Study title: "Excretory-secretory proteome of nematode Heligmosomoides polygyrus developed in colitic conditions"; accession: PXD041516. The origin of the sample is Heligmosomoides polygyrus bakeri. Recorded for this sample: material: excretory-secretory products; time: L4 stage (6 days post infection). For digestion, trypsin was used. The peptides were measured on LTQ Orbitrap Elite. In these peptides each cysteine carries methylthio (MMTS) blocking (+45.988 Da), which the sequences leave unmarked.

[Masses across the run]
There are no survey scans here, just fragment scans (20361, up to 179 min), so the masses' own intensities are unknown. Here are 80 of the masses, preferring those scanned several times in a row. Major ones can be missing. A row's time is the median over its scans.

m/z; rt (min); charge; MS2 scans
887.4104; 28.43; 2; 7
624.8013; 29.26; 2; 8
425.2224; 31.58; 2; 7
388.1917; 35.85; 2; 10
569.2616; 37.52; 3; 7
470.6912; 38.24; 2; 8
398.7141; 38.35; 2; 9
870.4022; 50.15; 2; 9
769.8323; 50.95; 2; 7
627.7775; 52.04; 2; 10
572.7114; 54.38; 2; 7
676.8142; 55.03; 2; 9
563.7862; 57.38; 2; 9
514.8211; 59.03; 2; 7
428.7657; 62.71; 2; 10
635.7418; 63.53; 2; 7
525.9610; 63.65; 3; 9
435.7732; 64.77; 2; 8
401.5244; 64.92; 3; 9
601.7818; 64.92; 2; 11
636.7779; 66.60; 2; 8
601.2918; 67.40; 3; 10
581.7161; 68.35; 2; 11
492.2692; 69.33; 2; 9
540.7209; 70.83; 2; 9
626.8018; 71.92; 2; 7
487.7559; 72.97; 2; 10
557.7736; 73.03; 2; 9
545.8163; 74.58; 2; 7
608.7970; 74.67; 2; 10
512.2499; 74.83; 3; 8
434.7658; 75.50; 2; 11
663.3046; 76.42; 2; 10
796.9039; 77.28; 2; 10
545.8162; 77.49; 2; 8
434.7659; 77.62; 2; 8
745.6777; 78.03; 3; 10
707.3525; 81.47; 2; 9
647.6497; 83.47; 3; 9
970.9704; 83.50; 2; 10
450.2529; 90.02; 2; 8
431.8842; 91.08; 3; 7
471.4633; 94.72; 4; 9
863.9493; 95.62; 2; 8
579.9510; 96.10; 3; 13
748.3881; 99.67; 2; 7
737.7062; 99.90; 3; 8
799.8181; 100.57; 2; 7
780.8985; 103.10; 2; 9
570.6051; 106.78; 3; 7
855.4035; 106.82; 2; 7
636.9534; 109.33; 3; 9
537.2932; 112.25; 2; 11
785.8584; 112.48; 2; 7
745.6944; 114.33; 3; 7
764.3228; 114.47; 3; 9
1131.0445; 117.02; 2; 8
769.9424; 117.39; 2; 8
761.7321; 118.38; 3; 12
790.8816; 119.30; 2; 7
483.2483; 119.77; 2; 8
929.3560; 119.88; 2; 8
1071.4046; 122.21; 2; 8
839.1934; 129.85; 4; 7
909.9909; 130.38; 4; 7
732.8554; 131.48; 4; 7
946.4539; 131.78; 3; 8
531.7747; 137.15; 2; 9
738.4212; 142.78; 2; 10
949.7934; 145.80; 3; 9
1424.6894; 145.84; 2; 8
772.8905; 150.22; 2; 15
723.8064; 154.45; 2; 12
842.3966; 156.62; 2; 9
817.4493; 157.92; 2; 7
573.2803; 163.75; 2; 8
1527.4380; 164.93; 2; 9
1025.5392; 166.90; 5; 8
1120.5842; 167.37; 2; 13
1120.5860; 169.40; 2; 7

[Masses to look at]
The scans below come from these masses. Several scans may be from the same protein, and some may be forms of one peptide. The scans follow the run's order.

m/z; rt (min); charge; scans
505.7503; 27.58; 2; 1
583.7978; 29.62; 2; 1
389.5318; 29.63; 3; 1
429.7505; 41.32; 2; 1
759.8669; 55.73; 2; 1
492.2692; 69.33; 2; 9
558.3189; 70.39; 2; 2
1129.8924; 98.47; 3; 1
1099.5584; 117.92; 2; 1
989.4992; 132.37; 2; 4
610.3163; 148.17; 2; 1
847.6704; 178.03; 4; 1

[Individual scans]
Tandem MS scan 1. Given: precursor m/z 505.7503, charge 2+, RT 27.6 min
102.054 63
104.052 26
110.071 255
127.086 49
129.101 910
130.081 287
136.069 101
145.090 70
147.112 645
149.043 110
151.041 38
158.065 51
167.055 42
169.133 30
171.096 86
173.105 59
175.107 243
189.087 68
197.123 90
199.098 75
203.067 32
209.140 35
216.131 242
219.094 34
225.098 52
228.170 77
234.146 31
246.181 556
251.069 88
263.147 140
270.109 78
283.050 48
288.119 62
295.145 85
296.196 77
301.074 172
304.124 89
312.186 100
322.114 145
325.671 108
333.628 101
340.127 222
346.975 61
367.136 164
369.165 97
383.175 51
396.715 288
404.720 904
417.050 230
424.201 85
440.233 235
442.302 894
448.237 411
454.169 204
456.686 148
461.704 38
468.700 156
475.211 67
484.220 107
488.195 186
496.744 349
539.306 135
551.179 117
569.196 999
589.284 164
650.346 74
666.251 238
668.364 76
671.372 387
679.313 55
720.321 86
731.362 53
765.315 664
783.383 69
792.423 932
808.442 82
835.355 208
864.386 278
Leading candidate: DSHNDPVVK [high]
Ion assignments: 110.07 [immonium H] | 129.10 [y1-H2O] | 147.11 [y1] | 203.07 [b2] | 225.10 [int(SH)] | 228.17 [y2-H2O] | 246.18 [y2] | 296.20 [int(PVV)] | 322.11 [b3-H2O] | 333.63 [b6++] | 340.13 [b3] | 367.14 [int(HND)] | 404.72 [y7++] | 442.30 [y4] | 448.24 [y8++] | 454.17 [b4] | 496.74 [p-H2O++] | 569.20 [b5] | 666.25 [b6] | 671.37 [y6] | 765.32 [b7] | 864.39 [b8]

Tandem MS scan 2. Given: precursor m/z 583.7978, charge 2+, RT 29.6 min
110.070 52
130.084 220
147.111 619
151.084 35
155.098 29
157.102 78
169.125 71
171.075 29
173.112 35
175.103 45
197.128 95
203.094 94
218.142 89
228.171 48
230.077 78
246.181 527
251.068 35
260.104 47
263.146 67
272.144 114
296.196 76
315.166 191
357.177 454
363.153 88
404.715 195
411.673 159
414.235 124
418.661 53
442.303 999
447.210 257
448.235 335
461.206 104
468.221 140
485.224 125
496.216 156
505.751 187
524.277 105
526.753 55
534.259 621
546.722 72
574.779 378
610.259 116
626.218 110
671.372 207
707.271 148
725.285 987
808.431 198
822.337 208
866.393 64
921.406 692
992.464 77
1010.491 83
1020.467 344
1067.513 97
Compared with scan 1, this peptide measures about 156.10 Da heavier. Shared peaks include scan 1's y1, y2, y4, y6, y7++ and y8++. Moved by the same mass, divided by the ion's charge: scan 1's b3 to 496.22 (b5 here), b4 to 610.26 (b6 here), b5 to 725.29 (b7 here), b6 to 822.34 (b8 here), b6++ to 411.67 (b8++ here).
Leading candidate: VGDSHNDPVVK [fairly high]
Ion assignments: 110.07 [immonium H] | 130.08 [y1-NH3] | 147.11 [y1] | 197.13 [int(PV)] | 228.17 [y2-H2O] | 230.08 [int(ND)] | 246.18 [y2] | 296.20 [int(PVV)] | 404.72 [y7++] | 411.67 [b8++] | 442.30 [y4] | 448.24 [y8++] | 461.21 [b9++] | 468.22 [a5] | 496.22 [b5] | 505.75 [y9++] | 534.26 [y10++] | 610.26 [b6] | 671.37 [y6] | 707.27 [b7-H2O] | 725.29 [b7] | 808.43 [y7] | 822.34 [b8] | 921.41 [b9] | 1010.49 [y9] | 1020.47 [b10] | 1067.51 [y10]

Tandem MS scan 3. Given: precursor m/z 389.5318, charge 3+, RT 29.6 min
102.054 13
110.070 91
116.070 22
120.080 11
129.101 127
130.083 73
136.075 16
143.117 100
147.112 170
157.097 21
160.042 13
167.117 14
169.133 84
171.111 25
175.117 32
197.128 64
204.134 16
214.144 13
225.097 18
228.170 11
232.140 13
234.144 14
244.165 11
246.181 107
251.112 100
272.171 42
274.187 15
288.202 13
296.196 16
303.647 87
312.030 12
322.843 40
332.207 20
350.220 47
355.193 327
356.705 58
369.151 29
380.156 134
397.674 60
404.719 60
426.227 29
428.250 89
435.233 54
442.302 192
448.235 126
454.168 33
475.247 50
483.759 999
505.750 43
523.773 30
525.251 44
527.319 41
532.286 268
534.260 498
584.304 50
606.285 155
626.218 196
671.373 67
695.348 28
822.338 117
The same neutral mass as scan 2, in a different charge state and at about the same time. Shared peaks include scan 2's y1, y2, y4, y6, y7++, y8++, y9++ and y10++.
Leading candidate: VGDSHNDPVVK [high]
Ion assignments: 110.07 [immonium H] | 129.10 [a2] | 147.11 [y1] | 157.10 [b2] | 228.17 [y2-H2O] | 246.18 [y2] | 296.20 [int(PVV)] | 404.72 [y7++] | 442.30 [y4] | 448.24 [y8++] | 454.17 [int(DSHN)] | 505.75 [y9++] | 525.25 [y10-H2O++] | 534.26 [y10++] | 671.37 [y6] | 822.34 [b8]

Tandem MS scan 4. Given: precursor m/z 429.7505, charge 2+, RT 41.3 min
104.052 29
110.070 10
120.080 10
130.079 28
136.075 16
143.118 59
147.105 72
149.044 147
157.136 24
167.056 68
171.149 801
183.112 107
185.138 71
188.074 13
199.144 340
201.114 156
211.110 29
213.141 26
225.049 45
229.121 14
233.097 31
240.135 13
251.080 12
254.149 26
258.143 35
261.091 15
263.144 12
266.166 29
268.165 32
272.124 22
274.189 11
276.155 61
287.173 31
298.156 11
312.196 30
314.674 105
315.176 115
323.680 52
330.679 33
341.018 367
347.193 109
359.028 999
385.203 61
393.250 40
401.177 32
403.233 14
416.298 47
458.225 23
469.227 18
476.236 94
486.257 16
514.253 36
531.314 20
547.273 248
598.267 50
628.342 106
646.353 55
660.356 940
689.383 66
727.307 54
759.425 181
Leading candidate: VVLAEAEK [high]
Ion assignments: 171.15 [a2] | 199.14 [b2] | 258.14 [y2-H2O] | 272.12 [int(AEA)] | 276.16 [y2] | 330.68 [y6++] | 347.19 [y3] | 458.23 [y4-H2O] | 476.24 [y4] | 547.27 [y5] | 660.36 [y6] | 759.43 [y7]

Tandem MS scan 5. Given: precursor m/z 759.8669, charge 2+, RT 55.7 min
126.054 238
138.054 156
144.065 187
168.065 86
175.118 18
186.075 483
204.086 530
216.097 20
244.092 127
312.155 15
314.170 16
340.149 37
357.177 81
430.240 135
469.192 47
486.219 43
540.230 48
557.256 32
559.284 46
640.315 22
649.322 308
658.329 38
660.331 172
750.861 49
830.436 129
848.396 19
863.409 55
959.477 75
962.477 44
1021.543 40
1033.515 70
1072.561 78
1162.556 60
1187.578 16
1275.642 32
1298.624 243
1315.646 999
Leading candidate: QDLEAVTEPSAR and O-linked sugar of composition HexNAc1 (+203.079 Da), position not fixed by the fragments [fairly high]
Ion assignments: 138.05 [HexNAc fragment] | 144.07 [HexNAc fragment] | 168.07 [HexNAc-2H2O] | 175.12 [y1] | 186.08 [HexNAc-H2O] | 204.09 [HexNAc] | 216.10 [a2] | 244.09 [b2] | 314.17 [int(LEA)] | 340.15 [b3-NH3] | 357.18 [b3] | 430.24 [y4] | 469.19 [b4-NH3] | 486.22 [b4] | 540.23 [b5-NH3] | 557.26 [b5] | 559.28 [y5] | 658.33 [Y0++] | 660.33 [y6] | 830.44 [y8] | 959.48 [y9] | 1072.56 [y10] | 1187.58 [y11] | 1315.65 [Y0]

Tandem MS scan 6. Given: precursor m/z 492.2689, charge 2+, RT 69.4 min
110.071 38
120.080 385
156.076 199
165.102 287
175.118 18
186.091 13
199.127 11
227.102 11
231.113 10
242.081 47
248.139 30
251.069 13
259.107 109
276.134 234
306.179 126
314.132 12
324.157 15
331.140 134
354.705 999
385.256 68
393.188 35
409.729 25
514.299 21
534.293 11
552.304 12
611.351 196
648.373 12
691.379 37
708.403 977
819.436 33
Leading candidate: FQPPEPIR [fairly high]
Ion assignments: 120.08 [immonium F] | 175.12 [y1] | 227.10 [int(PE)] | 248.14 [a2] | 259.11 [b2-NH3] | 276.13 [b2] | 306.18 [y5++] | 324.16 [int(PPE)] | 354.71 [y6++] | 385.26 [y3] | 409.73 [y7-H2O++] | 514.30 [y4] | 534.29 [int(PPEPI)] | 611.35 [y5] | 691.38 [y6-NH3] | 708.40 [y6] | 819.44 [y7-NH3]

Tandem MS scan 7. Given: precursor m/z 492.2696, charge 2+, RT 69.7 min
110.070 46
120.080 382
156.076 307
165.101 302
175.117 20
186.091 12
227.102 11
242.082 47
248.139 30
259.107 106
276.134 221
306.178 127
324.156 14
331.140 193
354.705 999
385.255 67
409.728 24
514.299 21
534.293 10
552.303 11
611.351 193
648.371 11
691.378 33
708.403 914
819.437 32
The same precursor as scan 6 and at about the same time. Shared peaks include scan 6's b2, y1, y3, y4, y5, y5++, y6 and y6++.
Leading candidate: FQPPEPIR [fairly high]
Ion assignments: 120.08 [immonium F] | 175.12 [y1] | 227.10 [int(PE)] | 248.14 [a2] | 259.11 [b2-NH3] | 276.13 [b2] | 306.18 [y5++] | 324.16 [int(PPE)] | 354.71 [y6++] | 385.26 [y3] | 409.73 [y7-H2O++] | 514.30 [y4] | 534.29 [int(PPEPI)] | 611.35 [y5] | 691.38 [y6-NH3] | 708.40 [y6] | 819.44 [y7-NH3]

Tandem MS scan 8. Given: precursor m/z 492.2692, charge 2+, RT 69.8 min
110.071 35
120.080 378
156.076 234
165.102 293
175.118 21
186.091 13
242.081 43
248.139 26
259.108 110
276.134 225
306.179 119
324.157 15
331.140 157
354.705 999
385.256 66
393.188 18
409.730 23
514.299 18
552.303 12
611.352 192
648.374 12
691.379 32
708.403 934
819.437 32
The same precursor as scan 6 and at about the same time. Shared peaks include scan 6's b2, y1, y3, y4, y5, y5++, y6 and y6++.
Leading candidate: FQPPEPIR [fairly high]
Ion assignments: 120.08 [immonium F] | 175.12 [y1] | 248.14 [a2] | 259.11 [b2-NH3] | 276.13 [b2] | 306.18 [y5++] | 324.16 [int(PPE)] | 354.71 [y6++] | 385.26 [y3] | 409.73 [y7-H2O++] | 514.30 [y4] | 611.35 [y5] | 691.38 [y6-NH3] | 708.40 [y6] | 819.44 [y7-NH3]

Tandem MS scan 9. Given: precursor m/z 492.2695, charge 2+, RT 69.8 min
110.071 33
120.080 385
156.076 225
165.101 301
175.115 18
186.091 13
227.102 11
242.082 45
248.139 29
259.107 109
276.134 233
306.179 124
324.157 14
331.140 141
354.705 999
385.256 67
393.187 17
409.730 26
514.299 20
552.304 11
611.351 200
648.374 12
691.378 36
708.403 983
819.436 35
The same precursor as scan 7 and at about the same time. Shared peaks include scan 7's b2, y3, y4, y5, y5++, y6 and y6++.
Leading candidate: FQPPEPIR [fairly high]
Ion assignments: 120.08 [immonium F] | 227.10 [int(PE)] | 248.14 [a2] | 259.11 [b2-NH3] | 276.13 [b2] | 306.18 [y5++] | 324.16 [int(PPE)] | 354.71 [y6++] | 385.26 [y3] | 409.73 [y7-H2O++] | 514.30 [y4] | 611.35 [y5] | 691.38 [y6-NH3] | 708.40 [y6] | 819.44 [y7-NH3]

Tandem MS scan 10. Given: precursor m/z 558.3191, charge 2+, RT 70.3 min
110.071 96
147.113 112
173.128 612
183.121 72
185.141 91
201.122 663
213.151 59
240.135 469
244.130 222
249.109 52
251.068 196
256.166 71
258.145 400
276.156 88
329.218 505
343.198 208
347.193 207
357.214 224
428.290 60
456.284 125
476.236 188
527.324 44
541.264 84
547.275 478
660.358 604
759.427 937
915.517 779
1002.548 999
Compared with scan 4, the neutral mass is about 257.14 Da heavier. Recurring here: that scan's y2, y3, y4, y5, y6 and y7. Moved by the same mass: that scan's b2 to 456.28 (b5 here).
Leading candidate: ISGVVLAEAEK [high]
Ion assignments: 147.11 [y1] | 173.13 [a2] | 201.12 [b2] | 240.14 [b3-H2O] | 244.13 [int(SGV)] | 256.17 [int(GVV)] | 258.15 [b3] | 276.16 [y2] | 329.22 [a4] | 343.20 [int(SGVV)] | 347.19 [y3] | 357.21 [b4] | 428.29 [a5] | 456.28 [b5] | 476.24 [y4] | 547.28 [y5] | 660.36 [y6] | 759.43 [y7] | 915.52 [y9] | 1002.55 [y10]

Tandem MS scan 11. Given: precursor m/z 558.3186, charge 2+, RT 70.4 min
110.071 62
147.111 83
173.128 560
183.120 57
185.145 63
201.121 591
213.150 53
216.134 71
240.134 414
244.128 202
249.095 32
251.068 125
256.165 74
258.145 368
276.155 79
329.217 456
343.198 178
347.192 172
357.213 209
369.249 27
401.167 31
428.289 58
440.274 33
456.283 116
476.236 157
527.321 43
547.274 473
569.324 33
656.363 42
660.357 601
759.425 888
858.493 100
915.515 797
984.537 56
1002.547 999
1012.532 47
The same precursor as scan 10 and at about the same time. The peaks in common include that scan's y2, y3, y4, y5, y6, y7, y9 and y10.
Leading candidate: ISGVVLAEAEK [high]
Ion assignments: 147.11 [y1] | 173.13 [a2] | 201.12 [b2] | 240.13 [b3-H2O] | 244.13 [int(SGV)] | 256.17 [int(GVV)] | 258.15 [b3] | 276.16 [y2] | 329.22 [a4] | 343.20 [int(SGVV)] | 347.19 [y3] | 357.21 [b4] | 369.25 [int(GVVL)] | 401.17 [int(AEAE)] | 428.29 [a5] | 456.28 [b5] | 476.24 [y4] | 547.27 [y5] | 660.36 [y6] | 759.43 [y7] | 858.49 [y8] | 915.52 [y9] | 984.54 [y10-H2O] | 1002.55 [y10]

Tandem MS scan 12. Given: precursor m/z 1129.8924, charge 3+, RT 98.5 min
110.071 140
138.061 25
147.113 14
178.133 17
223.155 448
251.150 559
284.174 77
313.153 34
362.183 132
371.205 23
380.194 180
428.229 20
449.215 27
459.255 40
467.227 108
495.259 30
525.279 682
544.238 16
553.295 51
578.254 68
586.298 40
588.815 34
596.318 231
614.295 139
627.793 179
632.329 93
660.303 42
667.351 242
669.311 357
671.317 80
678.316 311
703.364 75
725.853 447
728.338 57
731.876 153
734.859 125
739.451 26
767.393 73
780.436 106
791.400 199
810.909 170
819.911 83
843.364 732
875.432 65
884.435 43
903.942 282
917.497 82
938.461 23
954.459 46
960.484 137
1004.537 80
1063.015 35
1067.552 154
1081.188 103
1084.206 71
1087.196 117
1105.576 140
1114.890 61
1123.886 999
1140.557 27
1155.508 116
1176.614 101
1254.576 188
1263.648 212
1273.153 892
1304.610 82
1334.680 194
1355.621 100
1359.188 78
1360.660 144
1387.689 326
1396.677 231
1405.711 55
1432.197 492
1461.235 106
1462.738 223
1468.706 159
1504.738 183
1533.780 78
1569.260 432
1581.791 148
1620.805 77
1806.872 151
Leading candidate: HIESFGGDPSQVTLIGESAGAASATSHLAAPGSHK [high]
Ion assignments: 110.07 [immonium H] | 147.11 [y1] | 223.16 [a2] | 251.15 [b2] | 284.17 [y2] | 313.15 [int(PSQ)] | 362.18 [b3-H2O] | 371.21 [y3] | 380.19 [b3] | 428.23 [y4] | 449.22 [b4-H2O] | 459.26 [y9++] | 467.23 [b4] | 525.28 [y5] | 553.30 [y11++] | 578.25 [b11++] | 586.30 [a5] | 588.82 [y12++] | 596.32 [y6] | 614.30 [b5] | 627.79 [b12++] | 632.33 [y13++] | 667.35 [y7] | 669.31 [b13-H2O++] | 671.32 [b6] | 678.32 [b13++] | 703.36 [y15++] | 725.85 [b14-H2O++] | 728.34 [b7] | 731.88 [y16++] | 734.86 [b14++] | 767.39 [y17++] | 780.44 [y8] | 791.40 [b15++] | 810.91 [y18++] | 819.91 [b16++] | 843.36 [b8] | 875.43 [y19++] | 884.44 [b17++] | 903.94 [y20++] | 917.50 [y9] | 954.46 [b19-H2O++] | 960.48 [y21++] | 1004.54 [y10] | 1063.02 [b22++] | 1067.55 [y23++] | 1084.21 [y34+++] | 1105.58 [y11] | 1123.89 [p-H2O+++] | 1155.51 [b11] | 1176.61 [y12] | 1254.58 [b12] | 1263.65 [y13] | 1273.15 [y27++] | 1304.61 [b27++] | 1334.68 [y14] | 1355.62 [b13] | 1359.19 [y29++] | 1387.69 [y30++] | 1396.68 [b29++] | 1405.71 [y15] | 1432.20 [b30++] | 1461.24 [y31++] | 1462.74 [y16] | 1468.71 [b14] | 1504.74 [y32++] | 1533.78 [y17] | 1569.26 [y33++] | 1581.79 [b15] | 1620.81 [y18] | 1806.87 [y20]

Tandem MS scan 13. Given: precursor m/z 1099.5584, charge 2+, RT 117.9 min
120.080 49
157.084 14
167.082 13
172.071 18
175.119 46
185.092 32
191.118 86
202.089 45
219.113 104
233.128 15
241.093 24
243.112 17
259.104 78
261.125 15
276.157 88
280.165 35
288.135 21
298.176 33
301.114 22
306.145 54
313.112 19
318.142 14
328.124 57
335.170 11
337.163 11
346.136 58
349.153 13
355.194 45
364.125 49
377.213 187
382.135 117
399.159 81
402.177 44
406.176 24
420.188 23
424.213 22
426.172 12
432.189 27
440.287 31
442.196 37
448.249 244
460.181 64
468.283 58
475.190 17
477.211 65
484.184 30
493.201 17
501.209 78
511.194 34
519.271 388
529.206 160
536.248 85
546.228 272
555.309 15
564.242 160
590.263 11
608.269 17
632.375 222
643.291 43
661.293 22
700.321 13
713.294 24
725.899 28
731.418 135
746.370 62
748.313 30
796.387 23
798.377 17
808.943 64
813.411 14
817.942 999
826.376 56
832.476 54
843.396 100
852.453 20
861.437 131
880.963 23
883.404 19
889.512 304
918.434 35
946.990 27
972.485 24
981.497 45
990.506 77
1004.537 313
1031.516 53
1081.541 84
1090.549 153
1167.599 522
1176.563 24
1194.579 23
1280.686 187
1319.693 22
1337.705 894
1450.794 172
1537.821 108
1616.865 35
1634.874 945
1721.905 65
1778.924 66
Leading candidate: AFSNGSPSLGLYDGTVLAATTR [high]
Ion assignments: 120.08 [immonium F] | 167.08 [int(SP-H2O)] | 172.07 [int(NG)] | 175.12 [y1] | 185.09 [int(SP)] | 191.12 [a2] | 219.11 [b2] | 241.09 [int(SNG-H2O)] | 259.10 [int(SNG)] | 280.17 [int(PSL-H2O)] | 288.14 [b3-H2O] | 298.18 [int(PSL)] | 306.15 [b3] | 346.14 [int(SNGS)] | 349.15 [int(FSN)] | 377.21 [y3] | 402.18 [b4-H2O] | 420.19 [b4] | 448.25 [y4] | 460.18 [b5-NH3] | 468.28 [int(PSLGL)] | 477.21 [b5] | 536.25 [a6] | 546.23 [b6-H2O] | 564.24 [b6] | 632.38 [y6] | 661.29 [b7] | 725.90 [y14++] | 808.94 [y16-H2O++] | 817.94 [y16++] | 843.40 [b9-H2O] | 852.45 [y17-H2O++] | 880.96 [y18-H2O++] | 889.51 [y9] | 918.43 [b10] | 946.99 [y19++] | 981.50 [y20-H2O++] | 990.51 [y20++] | 1004.54 [y10] | 1031.52 [b11] | 1090.55 [p-H2O++] | 1167.60 [y11] | 1176.56 [b12-H2O] | 1194.58 [b12] | 1280.69 [y12] | 1319.69 [y13-H2O] | 1337.71 [y13] | 1450.79 [y14] | 1537.82 [y15] | 1616.87 [y16-H2O] | 1634.87 [y16] | 1721.91 [y17] | 1778.92 [y18]

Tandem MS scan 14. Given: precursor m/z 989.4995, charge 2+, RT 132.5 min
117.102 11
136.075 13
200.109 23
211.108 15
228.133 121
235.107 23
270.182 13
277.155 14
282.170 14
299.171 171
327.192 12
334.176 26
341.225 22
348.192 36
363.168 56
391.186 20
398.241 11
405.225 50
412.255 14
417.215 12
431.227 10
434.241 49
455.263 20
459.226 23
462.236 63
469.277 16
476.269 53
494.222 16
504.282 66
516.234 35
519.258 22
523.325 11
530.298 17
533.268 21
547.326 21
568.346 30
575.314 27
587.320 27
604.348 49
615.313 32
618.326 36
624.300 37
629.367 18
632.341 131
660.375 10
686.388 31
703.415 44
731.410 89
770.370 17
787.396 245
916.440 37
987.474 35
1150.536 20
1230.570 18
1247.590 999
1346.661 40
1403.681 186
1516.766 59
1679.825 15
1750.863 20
Leading candidate: VQAYLGVPYAEPPVGCLR [high]
Ion assignments: 136.08 [immonium Y] | 211.11 [b2-NH3] | 228.13 [b2] | 235.11 [int(AY)] | 270.18 [int(LGV)] | 277.16 [int(YL)] | 299.17 [b3] | 334.18 [int(YLG)] | 348.19 [int(AYL)] | 363.17 [int(QAY)] | 417.22 [int(GVPY)] | 431.23 [int(VPYA)] | 434.24 [a4] | 462.24 [b4] | 494.22 [y4] | 516.23 [int(PVGCL)] | 547.33 [a5] | 575.31 [b5] | 604.35 [a6] | 615.31 [b6-NH3] | 624.30 [y11++] | 632.34 [b6] | 703.42 [a7] | 731.41 [b7] | 770.37 [y7-NH3] | 787.40 [y7] | 916.44 [y8] | 987.47 [y9] | 1150.54 [y10] | 1230.57 [y11-NH3] | 1247.59 [y11] | 1346.66 [y12] | 1403.68 [y13] | 1516.77 [y14] | 1679.83 [y15] | 1750.86 [y16]

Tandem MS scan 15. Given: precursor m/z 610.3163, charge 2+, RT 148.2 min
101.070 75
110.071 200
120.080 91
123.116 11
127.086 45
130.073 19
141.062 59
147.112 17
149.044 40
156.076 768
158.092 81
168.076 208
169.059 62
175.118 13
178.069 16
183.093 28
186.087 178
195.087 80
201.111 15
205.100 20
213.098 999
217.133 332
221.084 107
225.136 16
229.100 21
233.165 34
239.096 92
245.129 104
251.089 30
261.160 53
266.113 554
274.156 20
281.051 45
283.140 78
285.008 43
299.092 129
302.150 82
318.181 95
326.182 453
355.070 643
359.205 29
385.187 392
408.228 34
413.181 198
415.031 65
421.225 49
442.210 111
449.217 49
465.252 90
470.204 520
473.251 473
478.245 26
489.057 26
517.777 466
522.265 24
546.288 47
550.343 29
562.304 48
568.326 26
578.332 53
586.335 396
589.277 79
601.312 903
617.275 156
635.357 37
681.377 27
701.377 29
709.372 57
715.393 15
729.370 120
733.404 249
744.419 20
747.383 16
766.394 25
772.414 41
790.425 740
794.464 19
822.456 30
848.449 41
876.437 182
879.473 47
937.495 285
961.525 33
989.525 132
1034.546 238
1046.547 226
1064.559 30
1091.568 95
Leading candidate: QGPFGFLFLGH [high]
Ion assignments: 101.07 [a1] | 110.07 [immonium H] | 120.08 [immonium F] | 156.08 [y1] | 158.09 [a2] | 168.08 [b2-H2O] | 169.06 [b2-NH3] | 186.09 [b2] | 195.09 [y2-H2O] | 213.10 [y2] | 217.13 [int(PF-CO)] | 233.17 [int(FL-CO)] | 245.13 [int(PF)] | 261.16 [int(FL)] | 266.11 [b3-NH3] | 283.14 [b3] | 302.15 [int(GPF)] | 318.18 [int(GFL)] | 326.18 [y3] | 408.23 [int(FLF)] | 413.18 [b4-NH3] | 449.22 [int(PFGF)] | 465.25 [int(FGFL)] | 470.20 [b5-NH3] | 473.25 [y4] | 517.78 [y9++] | 546.29 [y10++] | 562.30 [int(PFGFL)] | 586.34 [y5] | 601.31 [p-H2O++] | 617.28 [b6-NH3] | 709.37 [int(PFGFLF)] | 729.37 [b7-H2O] | 733.40 [y6] | 747.38 [b7] | 790.43 [y7] | 876.44 [b8-H2O] | 937.50 [y8] | 989.53 [b9-H2O] | 1034.55 [y9] | 1046.55 [b10-H2O] | 1064.56 [b10] | 1091.57 [y10]

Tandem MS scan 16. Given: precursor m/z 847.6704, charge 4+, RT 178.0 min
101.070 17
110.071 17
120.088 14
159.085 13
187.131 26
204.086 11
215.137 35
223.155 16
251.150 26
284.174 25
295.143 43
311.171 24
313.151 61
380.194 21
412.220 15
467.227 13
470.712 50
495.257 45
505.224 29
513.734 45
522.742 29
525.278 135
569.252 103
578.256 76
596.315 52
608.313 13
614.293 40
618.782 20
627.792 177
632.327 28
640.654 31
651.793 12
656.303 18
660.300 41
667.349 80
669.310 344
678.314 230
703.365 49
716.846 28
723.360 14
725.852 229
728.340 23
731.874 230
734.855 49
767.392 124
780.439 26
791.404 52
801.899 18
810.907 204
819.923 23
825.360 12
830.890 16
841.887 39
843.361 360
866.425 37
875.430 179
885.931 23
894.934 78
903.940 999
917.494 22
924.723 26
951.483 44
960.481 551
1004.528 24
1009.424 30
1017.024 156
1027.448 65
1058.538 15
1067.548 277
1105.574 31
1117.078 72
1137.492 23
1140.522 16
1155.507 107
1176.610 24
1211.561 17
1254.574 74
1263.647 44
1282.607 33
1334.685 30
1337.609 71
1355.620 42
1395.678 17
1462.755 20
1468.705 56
The same neutral mass as scan 12, in a different charge state, but 80 min later. The peaks in common include that scan's y16, y16++, y17++, y18++, y19++, y20++, y21++ and y23++.
Leading candidate: HIESFGGDPSQVTLIGESAGAASATSHLAAPGSHK [high]
Ion assignments: 101.07 [immonium Q] | 110.07 [immonium H] | 215.14 [int(TL)] | 223.16 [a2] | 251.15 [b2] | 284.17 [y2] | 313.15 [int(PSQ)] | 380.19 [b3] | 412.22 [int(PSQV)] | 467.23 [b4] | 470.71 [b9++] | 505.22 [b10-H2O++] | 525.28 [y5] | 569.25 [b11-H2O++] | 578.26 [b11++] | 596.32 [y6] | 614.29 [b5] | 618.78 [b12-H2O++] | 627.79 [b12++] | 632.33 [y13++] | 640.65 [y21+++] | 667.35 [y7] | 669.31 [b13-H2O++] | 678.31 [b13++] | 703.37 [y15++] | 723.36 [y16-NH3++] | 725.85 [b14-H2O++] | 728.34 [b7] | 731.87 [y16++] | 734.86 [b14++] | 767.39 [y17++] | 780.44 [y8] | 791.40 [b15++] | 801.90 [y18-H2O++] | 810.91 [y18++] | 825.36 [b8-H2O] | 843.36 [b8] | 866.43 [y19-H2O++] | 875.43 [y19++] | 894.93 [y20-H2O++] | 903.94 [y20++] | 917.49 [y9] | 951.48 [y21-H2O++] | 960.48 [y21++] | 1004.53 [y10] | 1017.02 [y22++] | 1027.45 [b10] | 1058.54 [y23-H2O++] | 1067.55 [y23++] | 1105.57 [y11] | 1117.08 [y24++] | 1137.49 [b11-H2O] | 1155.51 [b11] | 1176.61 [y12] | 1254.57 [b12] | 1263.65 [y13] | 1334.69 [y14] | 1337.61 [b13-H2O] | 1355.62 [b13] | 1462.76 [y16] | 1468.71 [b14]

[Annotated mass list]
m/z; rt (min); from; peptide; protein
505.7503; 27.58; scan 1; DSHNDPVVK; ACE-1
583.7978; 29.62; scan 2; VGDSHNDPVVK; ACE-1
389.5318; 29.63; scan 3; VGDSHNDPVVK; ACE-1
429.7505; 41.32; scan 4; VVLAEAEK; C-type lectin domain-containing protein (A0A3P7ZD72)
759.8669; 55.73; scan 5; QDLEAVTEPSAR plus O-linked sugar of composition HexNAc1 (+203.079 Da), site not determined; C-type lectin domain-containing protein (A0A3P7ZD72)
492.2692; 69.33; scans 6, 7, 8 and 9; FQPPEPIR; ACE-1
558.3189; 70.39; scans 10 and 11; ISGVVLAEAEK; C-type lectin domain-containing protein (A0A3P7ZD72)
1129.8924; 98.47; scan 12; HIESFGGDPSQVTLIGESAGAASATSHLAAPGSHK; ACE-1
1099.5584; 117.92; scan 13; AFSNGSPSLGLYDGTVLAATTR; ACE-1
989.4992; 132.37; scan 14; VQAYLGVPYAEPPVGCLR; ACE-1
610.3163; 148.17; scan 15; QGPFGFLFLGH; ACE-1
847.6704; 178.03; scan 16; HIESFGGDPSQVTLIGESAGAASATSHLAAPGSHK; ACE-1

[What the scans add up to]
- Scans 1, 2, 3, 6, 7, 8, 9, 12, 13, 14, 15 and 16: 7 peptides of Carboxylic ester hydrolase (ACE-1, F6LW93). These scans cover residues 20-30, 48-73, 139-160, 170-180 and 203-237 of its 580 residues.
- Scans 4, 5, 10 and 11: 3 peptides of C-type lectin domain-containing protein (HPBE_LOCUS14505, A0A3P7ZD72). These scans cover residues 761-783 of its 1166 residues.